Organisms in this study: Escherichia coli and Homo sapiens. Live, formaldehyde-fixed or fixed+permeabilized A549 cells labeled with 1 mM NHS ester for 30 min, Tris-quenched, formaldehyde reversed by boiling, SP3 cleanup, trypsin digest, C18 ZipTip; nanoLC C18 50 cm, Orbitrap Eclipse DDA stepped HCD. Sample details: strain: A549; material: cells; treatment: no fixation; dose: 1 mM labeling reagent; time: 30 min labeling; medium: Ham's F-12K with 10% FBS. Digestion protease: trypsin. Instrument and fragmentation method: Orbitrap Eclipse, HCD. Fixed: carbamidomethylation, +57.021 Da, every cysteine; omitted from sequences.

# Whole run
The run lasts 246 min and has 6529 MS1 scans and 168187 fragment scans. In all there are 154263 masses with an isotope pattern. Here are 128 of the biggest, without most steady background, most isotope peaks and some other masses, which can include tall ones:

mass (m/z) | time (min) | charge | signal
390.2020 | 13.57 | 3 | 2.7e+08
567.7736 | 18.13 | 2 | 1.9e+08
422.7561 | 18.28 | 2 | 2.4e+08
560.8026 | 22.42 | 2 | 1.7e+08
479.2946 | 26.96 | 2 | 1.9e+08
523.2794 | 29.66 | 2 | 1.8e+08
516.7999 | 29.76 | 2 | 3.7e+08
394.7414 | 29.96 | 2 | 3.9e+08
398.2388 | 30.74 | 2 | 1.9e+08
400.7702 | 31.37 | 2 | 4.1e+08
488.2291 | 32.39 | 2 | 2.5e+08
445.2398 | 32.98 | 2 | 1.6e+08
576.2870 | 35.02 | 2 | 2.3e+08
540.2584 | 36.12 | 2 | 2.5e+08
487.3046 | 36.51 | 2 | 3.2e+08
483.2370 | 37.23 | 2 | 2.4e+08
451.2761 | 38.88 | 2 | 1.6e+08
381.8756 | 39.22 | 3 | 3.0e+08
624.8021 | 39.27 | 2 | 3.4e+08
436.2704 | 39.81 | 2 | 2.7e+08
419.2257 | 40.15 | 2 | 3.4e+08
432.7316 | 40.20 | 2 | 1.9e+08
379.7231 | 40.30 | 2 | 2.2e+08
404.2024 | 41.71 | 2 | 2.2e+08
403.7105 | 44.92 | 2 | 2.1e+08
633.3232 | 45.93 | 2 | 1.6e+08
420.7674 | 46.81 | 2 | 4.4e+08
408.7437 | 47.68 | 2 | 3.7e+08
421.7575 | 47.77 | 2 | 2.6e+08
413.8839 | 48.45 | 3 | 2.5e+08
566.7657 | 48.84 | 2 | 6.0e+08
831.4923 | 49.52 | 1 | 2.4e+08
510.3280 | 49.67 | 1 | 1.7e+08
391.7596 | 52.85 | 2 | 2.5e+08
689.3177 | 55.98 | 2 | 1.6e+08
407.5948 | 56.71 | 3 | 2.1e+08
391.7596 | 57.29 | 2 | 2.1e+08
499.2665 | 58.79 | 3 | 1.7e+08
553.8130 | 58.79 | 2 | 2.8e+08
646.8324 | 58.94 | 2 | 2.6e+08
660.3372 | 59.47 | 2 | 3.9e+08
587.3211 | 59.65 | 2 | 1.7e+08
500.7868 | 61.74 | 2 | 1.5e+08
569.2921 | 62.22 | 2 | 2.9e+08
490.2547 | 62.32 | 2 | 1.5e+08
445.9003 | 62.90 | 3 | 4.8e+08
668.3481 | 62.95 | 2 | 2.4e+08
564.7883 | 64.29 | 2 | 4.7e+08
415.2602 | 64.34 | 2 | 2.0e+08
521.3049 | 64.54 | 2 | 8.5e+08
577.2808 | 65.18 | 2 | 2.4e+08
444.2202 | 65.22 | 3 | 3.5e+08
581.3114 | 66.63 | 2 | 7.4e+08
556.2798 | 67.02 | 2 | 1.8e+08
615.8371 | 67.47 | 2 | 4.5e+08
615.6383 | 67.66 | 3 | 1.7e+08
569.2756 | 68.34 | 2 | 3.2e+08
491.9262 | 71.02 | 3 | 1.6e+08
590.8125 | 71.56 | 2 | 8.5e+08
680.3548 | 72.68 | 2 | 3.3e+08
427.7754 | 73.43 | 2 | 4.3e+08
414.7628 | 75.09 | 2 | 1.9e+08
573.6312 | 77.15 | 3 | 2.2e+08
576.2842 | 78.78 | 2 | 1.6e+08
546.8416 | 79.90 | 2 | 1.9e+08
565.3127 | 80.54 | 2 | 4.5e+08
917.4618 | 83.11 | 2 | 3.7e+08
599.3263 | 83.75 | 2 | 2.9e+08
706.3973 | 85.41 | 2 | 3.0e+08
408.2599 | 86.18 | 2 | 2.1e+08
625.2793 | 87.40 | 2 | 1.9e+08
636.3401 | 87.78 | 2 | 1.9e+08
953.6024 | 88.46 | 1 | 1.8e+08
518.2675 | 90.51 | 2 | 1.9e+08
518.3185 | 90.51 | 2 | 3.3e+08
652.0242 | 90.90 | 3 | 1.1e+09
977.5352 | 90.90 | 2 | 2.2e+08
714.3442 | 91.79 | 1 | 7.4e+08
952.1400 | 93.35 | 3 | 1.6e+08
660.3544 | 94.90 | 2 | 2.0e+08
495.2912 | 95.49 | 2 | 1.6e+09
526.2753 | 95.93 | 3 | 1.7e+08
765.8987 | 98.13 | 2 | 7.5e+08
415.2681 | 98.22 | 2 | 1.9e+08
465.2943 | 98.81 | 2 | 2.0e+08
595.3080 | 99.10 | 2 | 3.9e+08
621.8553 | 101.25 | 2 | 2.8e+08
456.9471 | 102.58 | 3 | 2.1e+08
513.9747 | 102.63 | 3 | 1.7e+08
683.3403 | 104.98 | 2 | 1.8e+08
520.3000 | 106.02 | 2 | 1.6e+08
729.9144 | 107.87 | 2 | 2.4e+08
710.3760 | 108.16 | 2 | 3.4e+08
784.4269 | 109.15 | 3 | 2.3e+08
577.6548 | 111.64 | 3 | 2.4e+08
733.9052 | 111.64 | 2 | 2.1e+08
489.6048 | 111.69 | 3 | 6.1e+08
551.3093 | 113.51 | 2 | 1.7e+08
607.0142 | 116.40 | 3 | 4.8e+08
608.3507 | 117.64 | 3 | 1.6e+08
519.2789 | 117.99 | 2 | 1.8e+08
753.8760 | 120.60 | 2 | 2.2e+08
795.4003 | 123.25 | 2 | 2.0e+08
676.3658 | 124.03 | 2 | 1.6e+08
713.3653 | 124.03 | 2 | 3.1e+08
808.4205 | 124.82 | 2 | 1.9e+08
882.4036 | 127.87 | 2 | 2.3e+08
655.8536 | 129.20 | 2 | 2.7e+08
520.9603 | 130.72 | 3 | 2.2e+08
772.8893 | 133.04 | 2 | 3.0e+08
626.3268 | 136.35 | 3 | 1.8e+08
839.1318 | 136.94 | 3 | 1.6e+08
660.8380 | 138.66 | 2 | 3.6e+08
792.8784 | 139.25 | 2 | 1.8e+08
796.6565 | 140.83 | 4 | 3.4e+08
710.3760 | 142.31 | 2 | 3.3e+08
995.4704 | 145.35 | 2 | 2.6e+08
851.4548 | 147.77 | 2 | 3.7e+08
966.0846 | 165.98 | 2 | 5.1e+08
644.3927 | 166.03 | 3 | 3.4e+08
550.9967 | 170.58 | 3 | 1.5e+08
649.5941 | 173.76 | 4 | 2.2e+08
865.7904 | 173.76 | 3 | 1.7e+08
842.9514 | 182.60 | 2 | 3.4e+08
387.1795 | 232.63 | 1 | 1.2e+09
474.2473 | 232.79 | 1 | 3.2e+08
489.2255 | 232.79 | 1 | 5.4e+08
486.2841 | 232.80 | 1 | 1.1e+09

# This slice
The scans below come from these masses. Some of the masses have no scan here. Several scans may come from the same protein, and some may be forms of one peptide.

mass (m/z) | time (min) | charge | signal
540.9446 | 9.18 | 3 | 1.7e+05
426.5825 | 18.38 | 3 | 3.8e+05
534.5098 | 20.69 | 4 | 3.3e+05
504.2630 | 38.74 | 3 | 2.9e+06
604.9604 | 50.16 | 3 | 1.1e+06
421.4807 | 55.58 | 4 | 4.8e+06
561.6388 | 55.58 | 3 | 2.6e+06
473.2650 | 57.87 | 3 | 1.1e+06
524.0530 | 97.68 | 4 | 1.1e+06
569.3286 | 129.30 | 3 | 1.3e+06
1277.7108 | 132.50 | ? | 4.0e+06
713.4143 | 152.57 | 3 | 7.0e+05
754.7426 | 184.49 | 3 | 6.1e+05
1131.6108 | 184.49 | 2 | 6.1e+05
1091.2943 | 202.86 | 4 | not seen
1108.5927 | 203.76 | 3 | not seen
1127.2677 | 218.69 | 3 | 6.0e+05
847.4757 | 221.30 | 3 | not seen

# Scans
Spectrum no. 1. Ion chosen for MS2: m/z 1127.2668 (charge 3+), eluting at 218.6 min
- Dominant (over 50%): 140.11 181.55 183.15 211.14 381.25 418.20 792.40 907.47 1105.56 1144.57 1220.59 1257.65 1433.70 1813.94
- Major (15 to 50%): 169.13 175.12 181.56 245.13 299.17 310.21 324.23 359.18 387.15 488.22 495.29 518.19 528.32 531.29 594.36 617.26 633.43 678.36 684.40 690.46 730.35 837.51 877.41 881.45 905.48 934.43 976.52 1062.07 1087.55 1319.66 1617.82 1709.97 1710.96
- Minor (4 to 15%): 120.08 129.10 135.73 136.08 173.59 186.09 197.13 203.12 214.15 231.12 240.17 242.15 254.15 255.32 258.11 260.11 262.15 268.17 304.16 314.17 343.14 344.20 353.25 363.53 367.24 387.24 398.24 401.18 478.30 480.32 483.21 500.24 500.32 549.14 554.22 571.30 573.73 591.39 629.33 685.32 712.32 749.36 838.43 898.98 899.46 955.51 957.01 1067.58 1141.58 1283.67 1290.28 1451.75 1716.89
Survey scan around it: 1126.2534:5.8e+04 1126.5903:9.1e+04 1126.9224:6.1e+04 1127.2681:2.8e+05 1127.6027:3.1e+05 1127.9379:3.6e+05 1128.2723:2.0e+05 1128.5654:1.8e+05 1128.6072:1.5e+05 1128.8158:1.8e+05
Marked peaks:
175.12	y1
304.16	y2
418.20	y3
531.29	y4
678.36	y5
792.40	y6
905.48	y7
976.52	y8
1105.56	y9
1220.59	y10
1319.66	y11
1433.70	y12
1617.82	y13
1716.89	y14
1813.94	y15
907.47	y15²⁺
957.01	y16²⁺
1062.07	y18²⁺
231.12	b2
359.18	b3
488.22	b4
617.26	b5
730.35	b6
877.41	b7
934.43	b8
1144.57	b10
1257.65	b11
401.18	y3-NH3
1087.55	y9-H2O
203.12	a2
169.13	internal VP-CO
183.15	internal PI-CO
197.13	internal VP
211.14	internal PI
258.11	internal QE
260.11	internal MQ
268.17	internal GPI
299.17	internal K(+56.03)N
310.21	internal PIV
314.17	internal EAI
324.23	internal PIL
381.25	internal PVK(+56.03)
387.15	internal QEE
398.24	internal VK(+56.03)N
480.32	internal VPVK(+56.03)
495.29	internal PVK(+56.03)N
500.24	internal QEEI
518.19	internal MQEE
594.36	internal PVK(+56.03)NV
633.43	internal PILPIV
690.46	internal PIVPVK(+56.03)
120.08	immonium F
Best hit: VMQEEIFGPILPIVPVK(+56.03)NVDEAINFINER (highly likely)

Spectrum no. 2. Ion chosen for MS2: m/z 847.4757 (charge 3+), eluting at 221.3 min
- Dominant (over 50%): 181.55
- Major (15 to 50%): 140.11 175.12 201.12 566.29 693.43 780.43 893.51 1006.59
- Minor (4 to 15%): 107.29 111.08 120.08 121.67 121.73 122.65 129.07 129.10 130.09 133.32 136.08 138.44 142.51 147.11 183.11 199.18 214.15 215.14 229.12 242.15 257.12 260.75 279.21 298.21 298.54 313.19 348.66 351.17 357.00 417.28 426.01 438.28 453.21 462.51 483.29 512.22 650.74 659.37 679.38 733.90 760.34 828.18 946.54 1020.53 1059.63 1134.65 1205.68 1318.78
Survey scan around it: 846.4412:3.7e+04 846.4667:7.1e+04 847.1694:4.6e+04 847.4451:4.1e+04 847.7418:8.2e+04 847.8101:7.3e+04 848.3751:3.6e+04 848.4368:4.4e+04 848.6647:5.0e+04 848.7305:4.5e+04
Marked peaks:
175.12	y1
453.21	y3
566.29	y4
679.38	y5
780.43	y6
893.51	y7
1006.59	y8
1134.65	y9
1205.68	y10
1318.78	y11
298.21	b3
483.29	b5
693.43	b7
199.18	a2
242.15	internal LAG
257.12	internal AGQ
313.19	internal LAQ
136.08	immonium Y
Best hit: LLAGQPLPAEMTLAQLLTLLYDR (almost certain)

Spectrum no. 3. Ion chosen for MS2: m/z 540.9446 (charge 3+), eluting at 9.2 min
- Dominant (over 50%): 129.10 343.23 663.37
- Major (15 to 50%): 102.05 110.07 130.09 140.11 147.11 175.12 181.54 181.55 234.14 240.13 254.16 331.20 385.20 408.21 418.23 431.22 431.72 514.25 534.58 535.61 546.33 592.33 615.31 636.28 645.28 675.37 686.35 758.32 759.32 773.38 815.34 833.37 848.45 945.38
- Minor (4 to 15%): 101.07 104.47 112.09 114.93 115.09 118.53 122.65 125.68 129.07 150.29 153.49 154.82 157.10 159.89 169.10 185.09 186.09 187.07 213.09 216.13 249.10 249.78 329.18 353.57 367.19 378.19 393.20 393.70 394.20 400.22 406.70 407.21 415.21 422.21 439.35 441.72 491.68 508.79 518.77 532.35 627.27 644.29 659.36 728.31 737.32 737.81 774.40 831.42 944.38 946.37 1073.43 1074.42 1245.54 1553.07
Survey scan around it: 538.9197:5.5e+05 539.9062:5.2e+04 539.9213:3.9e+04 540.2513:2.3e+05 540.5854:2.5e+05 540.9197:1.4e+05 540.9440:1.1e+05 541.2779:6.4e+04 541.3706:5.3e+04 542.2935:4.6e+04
Marked peaks:
147.11	y1
234.14	y2
408.21	y4
592.33	y5
663.37	y6
848.45	y8
615.31	b7
686.35	b8
773.38	b9
129.10	y1-H2O
130.09	y1-NH3
216.13	y2-H2O
774.40	y7-NH3
831.42	y8-NH3
169.10	b2-NH3
378.19	b9-H2O²⁺
406.70	b10-H2O²⁺
101.07	immonium Q
Best hit: KGPSSTGASGQAK(+56.03)SSSK (highly likely)

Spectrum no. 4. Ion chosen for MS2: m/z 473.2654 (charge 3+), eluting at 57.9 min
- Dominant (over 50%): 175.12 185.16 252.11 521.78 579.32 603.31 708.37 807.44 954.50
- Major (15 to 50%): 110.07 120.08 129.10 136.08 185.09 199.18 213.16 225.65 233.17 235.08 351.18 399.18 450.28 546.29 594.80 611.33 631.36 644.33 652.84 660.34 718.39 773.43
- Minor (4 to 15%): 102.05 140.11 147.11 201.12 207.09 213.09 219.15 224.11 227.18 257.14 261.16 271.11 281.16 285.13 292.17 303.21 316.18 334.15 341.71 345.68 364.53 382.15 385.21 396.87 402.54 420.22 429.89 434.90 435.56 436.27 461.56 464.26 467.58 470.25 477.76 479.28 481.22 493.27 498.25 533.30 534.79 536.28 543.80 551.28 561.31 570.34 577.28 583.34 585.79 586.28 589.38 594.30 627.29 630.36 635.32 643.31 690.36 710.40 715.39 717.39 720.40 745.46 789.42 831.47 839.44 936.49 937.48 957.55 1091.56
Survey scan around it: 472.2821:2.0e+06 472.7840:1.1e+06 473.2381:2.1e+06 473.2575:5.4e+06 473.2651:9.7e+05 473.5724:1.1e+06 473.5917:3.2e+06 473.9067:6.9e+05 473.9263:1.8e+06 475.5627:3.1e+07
Marked peaks:
175.12	y1
660.34	y5
773.43	y6
957.55	y7
479.28	y7²⁺
543.80	y8²⁺
579.32	y9²⁺
261.16	b2
643.31	y5-NH3
534.79	y8-H2O²⁺
233.17	a2
467.58	precursor-NH3³⁺
102.05	immonium E
120.08	immonium F
Best hit: LFAEK(+56.03)INKNER (more likely than not)

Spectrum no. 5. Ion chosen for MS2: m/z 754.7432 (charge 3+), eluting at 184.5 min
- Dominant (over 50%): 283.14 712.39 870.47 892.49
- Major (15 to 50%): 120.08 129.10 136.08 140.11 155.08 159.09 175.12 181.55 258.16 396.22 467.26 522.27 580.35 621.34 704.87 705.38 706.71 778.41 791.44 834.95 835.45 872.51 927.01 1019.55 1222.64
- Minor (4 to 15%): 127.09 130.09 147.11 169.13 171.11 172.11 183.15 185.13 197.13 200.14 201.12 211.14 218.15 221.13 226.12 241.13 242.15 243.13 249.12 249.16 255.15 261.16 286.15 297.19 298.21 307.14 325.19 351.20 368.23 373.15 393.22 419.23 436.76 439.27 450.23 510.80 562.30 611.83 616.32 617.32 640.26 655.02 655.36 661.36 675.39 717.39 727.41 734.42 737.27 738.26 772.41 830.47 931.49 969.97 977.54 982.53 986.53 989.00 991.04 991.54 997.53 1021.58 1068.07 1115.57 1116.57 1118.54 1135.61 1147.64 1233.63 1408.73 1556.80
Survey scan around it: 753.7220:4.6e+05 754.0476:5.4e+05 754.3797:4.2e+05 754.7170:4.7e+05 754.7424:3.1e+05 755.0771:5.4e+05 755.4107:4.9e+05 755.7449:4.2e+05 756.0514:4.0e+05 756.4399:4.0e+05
Marked peaks:
175.12	y1
393.22	y3
522.27	y4
621.34	y5
734.42	y6
791.44	y7
396.22	y7²⁺
892.49	y8
226.12	b3
467.26	b5
717.39	y6-NH3
450.23	b5-NH3
439.27	a5
120.08	immonium F
Best hit: APGQLALFSVSDK(+56.03)TGLVEFAR (about even)

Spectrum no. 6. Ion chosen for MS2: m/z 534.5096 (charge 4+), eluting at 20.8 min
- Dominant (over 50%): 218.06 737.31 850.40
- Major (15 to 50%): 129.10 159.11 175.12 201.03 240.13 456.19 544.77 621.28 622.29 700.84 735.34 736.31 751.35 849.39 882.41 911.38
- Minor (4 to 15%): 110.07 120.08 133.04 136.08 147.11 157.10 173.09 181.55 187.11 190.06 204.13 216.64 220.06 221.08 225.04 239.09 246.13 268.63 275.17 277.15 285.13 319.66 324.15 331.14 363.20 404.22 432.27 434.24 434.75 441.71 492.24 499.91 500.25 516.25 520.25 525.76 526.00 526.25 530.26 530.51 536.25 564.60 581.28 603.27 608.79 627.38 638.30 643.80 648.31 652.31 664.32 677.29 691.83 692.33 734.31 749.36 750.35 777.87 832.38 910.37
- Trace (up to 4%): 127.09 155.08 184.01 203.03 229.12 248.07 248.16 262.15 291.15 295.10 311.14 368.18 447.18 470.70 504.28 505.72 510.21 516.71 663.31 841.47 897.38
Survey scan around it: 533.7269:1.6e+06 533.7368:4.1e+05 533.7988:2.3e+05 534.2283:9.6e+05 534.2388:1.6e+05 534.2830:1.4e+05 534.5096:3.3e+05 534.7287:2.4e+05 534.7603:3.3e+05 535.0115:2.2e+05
Marked peaks:
175.12	y1
432.27	y3
216.64	y3²⁺
516.25	y8²⁺
544.77	y9²⁺
608.79	y10²⁺
652.31	y11²⁺
700.84	y12²⁺
749.36	y13²⁺
499.91	y13³⁺
777.87	y14²⁺
564.60	y15³⁺
581.28	b4
291.15	b4²⁺
638.30	b5
319.66	b5²⁺
536.25	y9-NH3²⁺
643.80	y11-NH3²⁺
691.83	y12-H2O²⁺
692.33	y12-NH3²⁺
240.13	b2-H2O
621.28	b5-NH3
311.14	b5-NH3²⁺
510.21	internal EWHG
110.07	immonium H
136.08	immonium Y
500.25	y13³⁺ M+1
Best hit: KEWHGPPSQGPSYHDTRR (almost certain)
Apparently also in the isolation window: GVCSCVEAGK/2 at m/z 533.74, with y1 147.11, b2 157.10, y2 204.13, y3 275.17, y4 404.22, y6 663.31, y7 750.35, y8 910.37

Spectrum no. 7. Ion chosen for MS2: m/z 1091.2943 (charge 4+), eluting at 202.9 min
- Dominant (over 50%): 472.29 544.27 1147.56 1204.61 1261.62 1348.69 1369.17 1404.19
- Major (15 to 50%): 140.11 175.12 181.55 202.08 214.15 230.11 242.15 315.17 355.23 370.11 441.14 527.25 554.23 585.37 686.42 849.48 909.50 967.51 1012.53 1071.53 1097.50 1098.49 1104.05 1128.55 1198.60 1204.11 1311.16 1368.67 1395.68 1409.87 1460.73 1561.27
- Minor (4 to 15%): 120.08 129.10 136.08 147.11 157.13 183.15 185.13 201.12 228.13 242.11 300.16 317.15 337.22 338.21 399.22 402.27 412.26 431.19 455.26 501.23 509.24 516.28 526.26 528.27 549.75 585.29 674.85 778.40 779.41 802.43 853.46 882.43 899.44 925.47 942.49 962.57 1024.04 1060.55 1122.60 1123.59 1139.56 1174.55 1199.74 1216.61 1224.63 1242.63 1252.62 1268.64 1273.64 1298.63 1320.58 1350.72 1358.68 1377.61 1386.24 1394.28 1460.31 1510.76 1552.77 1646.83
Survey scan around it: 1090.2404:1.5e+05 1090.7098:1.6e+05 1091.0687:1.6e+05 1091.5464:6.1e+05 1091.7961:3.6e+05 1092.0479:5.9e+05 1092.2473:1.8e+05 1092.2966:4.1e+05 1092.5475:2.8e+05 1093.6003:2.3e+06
Marked peaks:
175.12	y1
472.29	y4
585.37	y5
686.42	y6
849.48	y7
962.57	y8
1122.60	y9
1348.69	y11
674.85	y11²⁺
802.43	y13²⁺
909.50	y15²⁺
1024.04	y17²⁺
1104.05	y18²⁺
1147.56	y19²⁺
1204.11	y20²⁺
1261.62	y21²⁺
1311.16	y22²⁺
1368.67	y23²⁺
1404.19	y24²⁺
1460.73	y25²⁺
1561.27	y27²⁺
1273.64	y34³⁺
230.11	b2
317.15	b3
431.19	b4
544.27	b5
942.49	b9
1071.53	b10
1128.55	b11
455.26	y4-NH3
228.13	y4-NH3²⁺
1252.62	y21-H2O²⁺
1395.68	y24-NH3²⁺
526.26	b5-H2O
527.25	b5-NH3
516.28	a5
157.13	internal LA-CO
185.13	internal LA
201.12	internal SL
202.08	internal SN
300.16	internal LEG
315.17	internal SNL
399.22	internal LPTS
528.27	internal PTSLE
585.29	internal PTSLEG
136.08	immonium Y
1204.61	y20²⁺ M+1
1369.17	y23²⁺ M+1
Best hit: TQSNLPTSLEGLSNLADVDLSCNDLTRVPECLYTLPSLR (almost certain)

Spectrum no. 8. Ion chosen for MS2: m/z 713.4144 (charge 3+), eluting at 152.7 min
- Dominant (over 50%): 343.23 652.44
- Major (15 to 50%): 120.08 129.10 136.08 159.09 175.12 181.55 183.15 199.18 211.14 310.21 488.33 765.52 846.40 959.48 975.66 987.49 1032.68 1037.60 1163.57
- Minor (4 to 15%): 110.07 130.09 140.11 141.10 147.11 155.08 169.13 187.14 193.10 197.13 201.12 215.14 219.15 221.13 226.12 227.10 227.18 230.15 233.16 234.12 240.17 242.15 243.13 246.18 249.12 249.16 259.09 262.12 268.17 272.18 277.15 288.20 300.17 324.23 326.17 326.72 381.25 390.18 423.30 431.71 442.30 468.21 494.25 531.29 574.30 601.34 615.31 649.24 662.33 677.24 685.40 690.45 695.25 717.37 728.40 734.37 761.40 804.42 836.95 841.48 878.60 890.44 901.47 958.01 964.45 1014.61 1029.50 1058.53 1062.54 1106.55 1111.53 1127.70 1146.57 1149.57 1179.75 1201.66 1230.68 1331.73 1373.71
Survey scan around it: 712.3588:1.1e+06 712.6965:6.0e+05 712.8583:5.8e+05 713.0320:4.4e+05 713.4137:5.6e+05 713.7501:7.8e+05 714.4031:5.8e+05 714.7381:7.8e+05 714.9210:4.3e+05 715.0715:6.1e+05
Marked peaks:
147.11	y1
246.18	y2
343.23	y3
442.30	y4
652.44	y6
326.72	y6²⁺
765.52	y7
878.60	y8
975.66	y9
488.33	y9²⁺
1032.68	y10
1179.75	y11
230.15	b2
846.40	b7
959.48	b8
1106.55	b9
1163.57	b10
1373.71	b12
129.10	y1-H2O
130.09	y1-NH3
268.17	internal GPI
310.21	internal PIV
324.23	internal PIL
381.25	internal GPIL
423.30	internal LPIV
120.08	immonium F
Best hit: TKVMQEEIFGPILPIVPVK (almost certain)

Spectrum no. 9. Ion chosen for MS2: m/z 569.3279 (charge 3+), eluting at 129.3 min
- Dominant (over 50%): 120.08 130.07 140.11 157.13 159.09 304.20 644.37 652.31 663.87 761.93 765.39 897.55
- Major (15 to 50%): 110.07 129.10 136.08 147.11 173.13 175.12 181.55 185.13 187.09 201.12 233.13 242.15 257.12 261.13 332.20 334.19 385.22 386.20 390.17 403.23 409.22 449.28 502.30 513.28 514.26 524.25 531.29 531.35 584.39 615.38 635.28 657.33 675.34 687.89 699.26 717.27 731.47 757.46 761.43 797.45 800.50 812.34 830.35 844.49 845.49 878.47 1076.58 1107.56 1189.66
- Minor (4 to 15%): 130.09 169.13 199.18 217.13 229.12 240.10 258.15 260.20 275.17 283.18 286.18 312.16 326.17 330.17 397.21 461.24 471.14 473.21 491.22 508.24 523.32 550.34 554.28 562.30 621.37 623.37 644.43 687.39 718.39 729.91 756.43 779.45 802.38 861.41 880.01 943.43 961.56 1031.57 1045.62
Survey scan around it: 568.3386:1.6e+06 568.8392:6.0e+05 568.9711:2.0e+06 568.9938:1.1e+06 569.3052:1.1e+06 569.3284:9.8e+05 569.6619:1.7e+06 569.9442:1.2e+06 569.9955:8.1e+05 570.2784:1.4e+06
Marked peaks:
175.12	y1
502.30	y4
615.38	y5
800.50	y7
897.55	y8
449.28	y8²⁺
687.39	y12²⁺
332.20	b2
461.24	b3
157.13	a1
304.20	a2
120.08	immonium F
687.89	y12²⁺ M+1
Best hit: K(+56.03)FESLFPGKLEVVR via the M+1 peak (more likely than not)

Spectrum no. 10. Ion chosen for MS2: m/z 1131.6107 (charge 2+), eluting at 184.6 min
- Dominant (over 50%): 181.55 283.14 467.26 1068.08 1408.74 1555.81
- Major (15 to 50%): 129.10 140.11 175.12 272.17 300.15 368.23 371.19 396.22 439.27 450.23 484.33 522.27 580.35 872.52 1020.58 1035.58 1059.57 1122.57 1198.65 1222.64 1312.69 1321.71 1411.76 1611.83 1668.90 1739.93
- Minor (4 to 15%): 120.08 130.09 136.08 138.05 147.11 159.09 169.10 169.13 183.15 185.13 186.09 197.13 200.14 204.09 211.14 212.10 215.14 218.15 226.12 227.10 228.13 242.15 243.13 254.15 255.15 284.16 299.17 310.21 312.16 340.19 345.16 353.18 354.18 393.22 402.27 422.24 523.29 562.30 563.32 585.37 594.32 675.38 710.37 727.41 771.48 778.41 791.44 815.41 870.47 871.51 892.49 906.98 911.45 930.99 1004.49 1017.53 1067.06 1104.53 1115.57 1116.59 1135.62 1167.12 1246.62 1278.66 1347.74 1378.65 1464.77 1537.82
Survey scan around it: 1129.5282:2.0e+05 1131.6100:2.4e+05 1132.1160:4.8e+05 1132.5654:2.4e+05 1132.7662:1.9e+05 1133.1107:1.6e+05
Marked peaks: no ion series assigned
Best hit: none found

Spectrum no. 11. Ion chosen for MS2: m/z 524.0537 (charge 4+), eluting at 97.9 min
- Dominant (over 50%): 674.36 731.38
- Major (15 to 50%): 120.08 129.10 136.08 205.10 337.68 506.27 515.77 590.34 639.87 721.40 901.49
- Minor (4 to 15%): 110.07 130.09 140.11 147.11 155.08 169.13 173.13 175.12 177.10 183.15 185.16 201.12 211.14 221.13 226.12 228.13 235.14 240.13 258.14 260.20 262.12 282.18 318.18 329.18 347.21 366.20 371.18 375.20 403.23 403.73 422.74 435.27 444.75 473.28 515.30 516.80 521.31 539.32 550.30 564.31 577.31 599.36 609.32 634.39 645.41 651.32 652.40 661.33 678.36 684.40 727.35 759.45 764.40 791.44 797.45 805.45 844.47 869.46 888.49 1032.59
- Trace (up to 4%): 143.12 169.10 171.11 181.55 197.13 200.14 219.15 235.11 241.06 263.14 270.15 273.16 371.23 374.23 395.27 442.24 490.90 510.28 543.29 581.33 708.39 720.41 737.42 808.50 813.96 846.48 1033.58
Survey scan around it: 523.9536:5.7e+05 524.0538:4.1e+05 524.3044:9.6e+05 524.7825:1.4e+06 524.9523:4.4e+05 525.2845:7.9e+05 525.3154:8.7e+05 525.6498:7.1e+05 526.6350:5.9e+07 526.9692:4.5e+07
Marked peaks:
147.11	y1
260.20	y2
808.50	y6
473.28	y7²⁺
1032.59	y8
516.80	y8²⁺
590.34	y9²⁺
639.87	y10²⁺
721.40	y11²⁺
258.14	b2
539.32	b5
652.40	b6
129.10	y1-H2O
130.09	y1-NH3
581.33	y9-H2O²⁺
240.13	b2-H2O
169.10	b3-H2O²⁺
521.31	b5-H2O
634.39	b6-H2O
797.45	b7-H2O
282.18	internal PLA
395.27	internal PLAL
435.27	internal HK(+56.03)L
110.07	immonium H
120.08	immonium F
136.08	immonium Y
Best hit: EKPLALYVFSHNHK(+56.03)LIK (highly likely)

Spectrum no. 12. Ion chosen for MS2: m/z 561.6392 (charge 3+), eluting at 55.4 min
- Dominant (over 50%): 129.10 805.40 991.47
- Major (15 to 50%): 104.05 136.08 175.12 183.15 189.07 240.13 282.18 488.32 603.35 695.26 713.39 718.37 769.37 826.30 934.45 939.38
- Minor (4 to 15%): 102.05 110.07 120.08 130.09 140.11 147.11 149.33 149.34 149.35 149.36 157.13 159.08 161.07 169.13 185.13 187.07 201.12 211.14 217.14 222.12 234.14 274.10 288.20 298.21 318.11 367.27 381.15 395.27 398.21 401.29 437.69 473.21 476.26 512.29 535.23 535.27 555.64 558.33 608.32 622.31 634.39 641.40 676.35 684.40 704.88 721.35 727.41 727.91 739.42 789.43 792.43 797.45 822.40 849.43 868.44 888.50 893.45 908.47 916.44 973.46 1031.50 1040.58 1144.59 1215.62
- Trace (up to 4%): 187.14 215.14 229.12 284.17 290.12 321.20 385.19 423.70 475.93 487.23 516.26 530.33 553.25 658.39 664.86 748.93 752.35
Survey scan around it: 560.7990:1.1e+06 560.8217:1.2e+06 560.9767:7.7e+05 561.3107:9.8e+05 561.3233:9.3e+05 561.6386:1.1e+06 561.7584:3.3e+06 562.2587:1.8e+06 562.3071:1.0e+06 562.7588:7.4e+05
Compared with scan 11, the neutral mass is about 410.29 Da lighter. Shared peaks include that scan's y1. Moved by the same mass, divided by the ion's charge: that scan's y6 to 398.21 (y3 here), y8 to 622.31 (y5 here), y9²⁺ to 385.19 (y6²⁺ here), y11²⁺ to 516.26 (y8²⁺ here).
Marked peaks:
147.11	y1
284.17	y2
398.21	y3
535.27	y4
622.31	y5
769.37	y6
385.19	y6²⁺
868.44	y7
1031.50	y8
516.26	y8²⁺
1144.59	y9
1215.62	y10
608.32	y10²⁺
664.86	y11²⁺
713.39	y12²⁺
475.93	y12³⁺
129.10	y1-H2O
130.09	y1-NH3
752.35	y6-NH3
704.88	y12-NH3²⁺
240.13	b2-H2O
634.39	b6-H2O
797.45	b7-H2O
102.05	a1
555.64	precursor-H2O³⁺
282.18	internal PLA
298.21	internal LAL
395.27	internal PLAL
558.33	internal PLALY
110.07	immonium H
120.08	immonium F
136.08	immonium Y
476.26	y12³⁺ M+1
Best hit: EKPLALYVFSHNHK (almost certain)
Apparently also in the isolation window: MGESDDSILR/2 at m/z 561.76, with y1 175.12, b2 189.07, y2 288.20, b3 318.11, y3 401.29, y4 488.32, y5 603.35, y6 718.37, y7 805.40, y8 934.45, y9 991.47

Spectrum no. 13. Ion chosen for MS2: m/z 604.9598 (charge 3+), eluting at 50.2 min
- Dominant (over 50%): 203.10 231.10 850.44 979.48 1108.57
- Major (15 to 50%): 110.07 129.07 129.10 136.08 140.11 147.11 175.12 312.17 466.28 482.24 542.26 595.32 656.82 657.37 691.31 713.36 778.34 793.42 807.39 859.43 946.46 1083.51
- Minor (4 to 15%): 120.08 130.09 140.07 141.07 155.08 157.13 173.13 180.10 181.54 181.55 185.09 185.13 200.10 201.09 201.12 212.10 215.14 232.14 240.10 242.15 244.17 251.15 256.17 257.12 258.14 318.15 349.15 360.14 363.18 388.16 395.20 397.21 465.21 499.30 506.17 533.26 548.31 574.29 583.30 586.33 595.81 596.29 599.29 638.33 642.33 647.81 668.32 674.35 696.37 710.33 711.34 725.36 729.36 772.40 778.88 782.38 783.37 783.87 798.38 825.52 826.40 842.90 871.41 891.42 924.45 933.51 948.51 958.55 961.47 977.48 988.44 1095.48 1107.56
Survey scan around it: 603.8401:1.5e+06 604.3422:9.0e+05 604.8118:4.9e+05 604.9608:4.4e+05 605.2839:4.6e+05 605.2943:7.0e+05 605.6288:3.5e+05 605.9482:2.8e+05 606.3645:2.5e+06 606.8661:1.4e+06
Marked peaks:
175.12	y1
499.30	y4
586.33	y5
657.37	y6
772.40	y7
859.43	y8
946.46	y9
1083.51	y10
542.26	y10²⁺
656.82	y12²⁺
713.36	y13²⁺
778.88	y14²⁺
807.39	y15²⁺
842.90	y16²⁺
871.41	y17²⁺
129.07	b2
200.10	b3
257.12	b4
388.16	b5
533.26	y10-H2O²⁺
647.81	y12-H2O²⁺
798.38	y15-H2O²⁺
110.07	immonium H
Best hit: AGAGMITQHSSN(+0.98)ASPINR (almost certain)

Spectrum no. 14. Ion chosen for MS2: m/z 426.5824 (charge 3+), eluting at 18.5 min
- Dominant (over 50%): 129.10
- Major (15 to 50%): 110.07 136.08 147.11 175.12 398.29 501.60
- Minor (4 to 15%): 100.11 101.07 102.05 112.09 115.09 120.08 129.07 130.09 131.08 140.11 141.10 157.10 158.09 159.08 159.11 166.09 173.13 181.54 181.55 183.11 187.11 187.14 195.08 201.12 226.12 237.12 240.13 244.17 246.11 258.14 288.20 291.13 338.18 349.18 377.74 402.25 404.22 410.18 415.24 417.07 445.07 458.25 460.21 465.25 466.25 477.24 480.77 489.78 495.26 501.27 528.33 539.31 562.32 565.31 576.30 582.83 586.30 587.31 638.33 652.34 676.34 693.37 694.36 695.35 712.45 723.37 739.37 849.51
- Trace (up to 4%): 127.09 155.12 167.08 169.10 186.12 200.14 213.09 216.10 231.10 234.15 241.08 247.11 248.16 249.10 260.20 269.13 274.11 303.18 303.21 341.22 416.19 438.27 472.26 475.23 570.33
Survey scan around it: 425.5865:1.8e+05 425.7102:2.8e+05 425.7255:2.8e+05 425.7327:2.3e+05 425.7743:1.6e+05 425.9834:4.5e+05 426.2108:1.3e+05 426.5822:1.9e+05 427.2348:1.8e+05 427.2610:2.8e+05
Marked peaks:
147.11	y1
244.17	y2
528.33	y4
712.45	y5
849.51	y6
489.78	y7²⁺
539.31	y8²⁺
582.83	y9²⁺
201.12	b2
129.10	y1-H2O
130.09	y1-NH3
480.77	y7-H2O²⁺
183.11	b2-H2O
173.13	a2
101.07	immonium Q
102.05	immonium E
110.07	immonium H
112.09	immonium R-NH3
Best hit: LSVEHK(+56.03)QRPK (highly likely)

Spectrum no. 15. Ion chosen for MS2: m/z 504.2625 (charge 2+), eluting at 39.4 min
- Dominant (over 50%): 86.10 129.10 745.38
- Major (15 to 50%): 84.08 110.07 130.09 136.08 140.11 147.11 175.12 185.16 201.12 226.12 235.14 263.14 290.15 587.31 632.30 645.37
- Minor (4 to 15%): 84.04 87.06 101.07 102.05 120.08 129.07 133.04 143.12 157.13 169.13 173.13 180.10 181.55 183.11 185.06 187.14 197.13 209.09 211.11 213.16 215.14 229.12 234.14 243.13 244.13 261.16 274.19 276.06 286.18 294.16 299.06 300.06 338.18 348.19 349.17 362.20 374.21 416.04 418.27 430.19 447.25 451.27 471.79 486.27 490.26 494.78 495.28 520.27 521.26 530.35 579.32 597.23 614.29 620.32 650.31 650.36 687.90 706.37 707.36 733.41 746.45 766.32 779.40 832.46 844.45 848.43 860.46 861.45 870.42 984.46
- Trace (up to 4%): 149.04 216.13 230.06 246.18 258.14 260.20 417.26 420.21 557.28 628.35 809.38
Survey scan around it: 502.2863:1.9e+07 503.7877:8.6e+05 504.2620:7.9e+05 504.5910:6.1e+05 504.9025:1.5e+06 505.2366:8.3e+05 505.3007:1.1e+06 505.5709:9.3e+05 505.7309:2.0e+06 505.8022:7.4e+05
Marked peaks:
175.12	y1
338.18	y2
451.27	y3
579.32	y4
650.36	y5
779.40	y6
229.12	b2
860.46	y7-H2O
861.45	y7-NH3
211.11	b2-H2O
102.05	a1
201.12	a2
84.04	immonium E-H2O
86.10	immonium L/I
101.07	immonium Q
136.08	immonium Y
Best hit: EVEAQIYR (highly likely); YVLEEAQR (less likely)
Another sequence also explains some of the peaks.
Apparently also in the isolation window: IVADKDYSVTANSK/3 at m/z 504.26, with y1 147.11, b2 213.16, y2 234.14, y3 348.19, y5 520.27, y7 706.37, y9 984.46

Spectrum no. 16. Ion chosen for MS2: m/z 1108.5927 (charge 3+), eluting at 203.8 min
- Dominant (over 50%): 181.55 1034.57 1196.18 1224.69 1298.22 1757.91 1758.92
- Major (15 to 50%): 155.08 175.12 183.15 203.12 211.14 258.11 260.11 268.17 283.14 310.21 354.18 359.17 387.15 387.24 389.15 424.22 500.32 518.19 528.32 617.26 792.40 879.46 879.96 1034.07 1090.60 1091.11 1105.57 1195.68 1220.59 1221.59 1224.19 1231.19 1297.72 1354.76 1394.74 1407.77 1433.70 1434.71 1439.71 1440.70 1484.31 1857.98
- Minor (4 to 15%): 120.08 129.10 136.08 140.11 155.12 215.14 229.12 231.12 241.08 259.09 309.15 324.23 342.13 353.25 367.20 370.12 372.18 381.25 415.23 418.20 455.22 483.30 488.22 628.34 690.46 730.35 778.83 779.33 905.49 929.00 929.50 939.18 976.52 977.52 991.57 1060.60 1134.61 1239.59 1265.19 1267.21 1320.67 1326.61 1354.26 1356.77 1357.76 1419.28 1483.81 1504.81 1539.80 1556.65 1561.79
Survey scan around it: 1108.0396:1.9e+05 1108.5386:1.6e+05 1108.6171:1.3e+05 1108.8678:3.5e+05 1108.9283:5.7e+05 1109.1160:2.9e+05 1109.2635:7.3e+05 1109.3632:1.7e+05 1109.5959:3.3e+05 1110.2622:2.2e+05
Against scan 1, the neutral mass is about 56.02 Da lighter. The peaks in common include that scan's y1, y3, y6, y7, y8, y9, y10 and y12. Moved by the same mass, divided by the ion's charge: that scan's y13 to 1561.79, y15 to 1757.91, y15²⁺ to 879.46, y16²⁺ to 929.00, y18²⁺ to 1034.07.
Marked peaks:
175.12	y1
418.20	y3
792.40	y6
905.49	y7
976.52	y8
1105.57	y9
1220.59	y10
1433.70	y12
1561.79	y13
1757.91	y15
879.46	y15²⁺
929.00	y16²⁺
1034.07	y18²⁺
1090.60	y19²⁺
1195.68	y21²⁺
1224.19	y22²⁺
1297.72	y23²⁺
1354.26	y24²⁺
231.12	b2
359.17	b3
488.22	b4
617.26	b5
730.35	b6
203.12	a2
268.17	internal GPI
310.21	internal PIV
324.23	internal PIL
372.18	internal EEI
381.25	internal GPIL
387.15	internal QEE
389.15	internal MQE
415.23	internal IFGP
518.19	internal MQEE
120.08	immonium F
879.96	y15²⁺ M+1
929.50	y16²⁺ M+1
1034.57	y18²⁺ M+1
1091.11	y19²⁺ M+1
1221.59	y10 M+1
1298.22	y23²⁺ M+1
1354.76	y24²⁺ M+1
1434.71	y12 M+1
1758.92	y15 M+1
Best hit: VMQEEIFGPILPIVPVKNVDEAINFINER (almost certain)

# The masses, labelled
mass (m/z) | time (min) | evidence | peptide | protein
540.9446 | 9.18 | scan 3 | KGPSSTGASGQAK(+56.03)SSSK | SLTM
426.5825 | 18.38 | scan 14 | LSVEHK(+56.03)QRPK | FLII
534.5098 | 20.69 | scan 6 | KEWHGPPSQGPSYHDTRR | SLTM
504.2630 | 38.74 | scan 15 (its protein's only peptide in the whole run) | EVEAQIYR | MTX3 (rests on one peptide)
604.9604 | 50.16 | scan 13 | AGAGMITQHSSN(+0.98)ASPINR | SLTM
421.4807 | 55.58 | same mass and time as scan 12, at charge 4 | EKPLALYVFSHNHK | ALDH3A2
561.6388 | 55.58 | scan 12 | EKPLALYVFSHNHK | ALDH3A2
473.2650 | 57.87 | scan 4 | LFAEK(+56.03)INKNER (uncertain) | FLII, if the peptide is right
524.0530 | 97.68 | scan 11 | EKPLALYVFSHNHK(+56.03)LIK | ALDH3A2
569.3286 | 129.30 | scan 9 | K(+56.03)FESLFPGKLEVVR via the M+1 peak (uncertain) | FLII, if the peptide is right
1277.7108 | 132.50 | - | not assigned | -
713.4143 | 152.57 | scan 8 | TKVMQEEIFGPILPIVPVK | ALDH3A2
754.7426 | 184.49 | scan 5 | APGQLALFSVSDK(+56.03)TGLVEFAR (only a guess) | ATIC, if the peptide is right
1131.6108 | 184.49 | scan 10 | not assigned | -
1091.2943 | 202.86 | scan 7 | TQSNLPTSLEGLSNLADVDLSCNDLTRVPECLYTLPSLR | FLII
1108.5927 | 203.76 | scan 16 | VMQEEIFGPILPIVPVKNVDEAINFINER | ALDH3A2
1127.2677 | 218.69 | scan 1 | VMQEEIFGPILPIVPVK(+56.03)NVDEAINFINER | ALDH3A2
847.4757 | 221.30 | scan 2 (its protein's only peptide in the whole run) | LLAGQPLPAEMTLAQLLTLLYDR | BIRC6 (rests on one peptide)

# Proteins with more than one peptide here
- Scans 1, 8, 11, 12 and 16: 4 peptides of Aldehyde dehydrogenase family 3 member A2 (ALDH3A2, P51648). These scans cover residues 325-372 of its 485 residues.
- Scans 3, 6 and 13: 3 peptides of SAFB-like transcription modulator (SLTM, Q9NWH9). These scans cover residues 340-356, 966-983 and 989-1006 of its 1034 residues.
- Scans 7 and 14: 2 peptides of Protein flightless-1 homolog (FLII, Q13045). These scans cover residues 211-249 and 747-756 of its 1269 residues. Scans 4 and 9 may belong here too.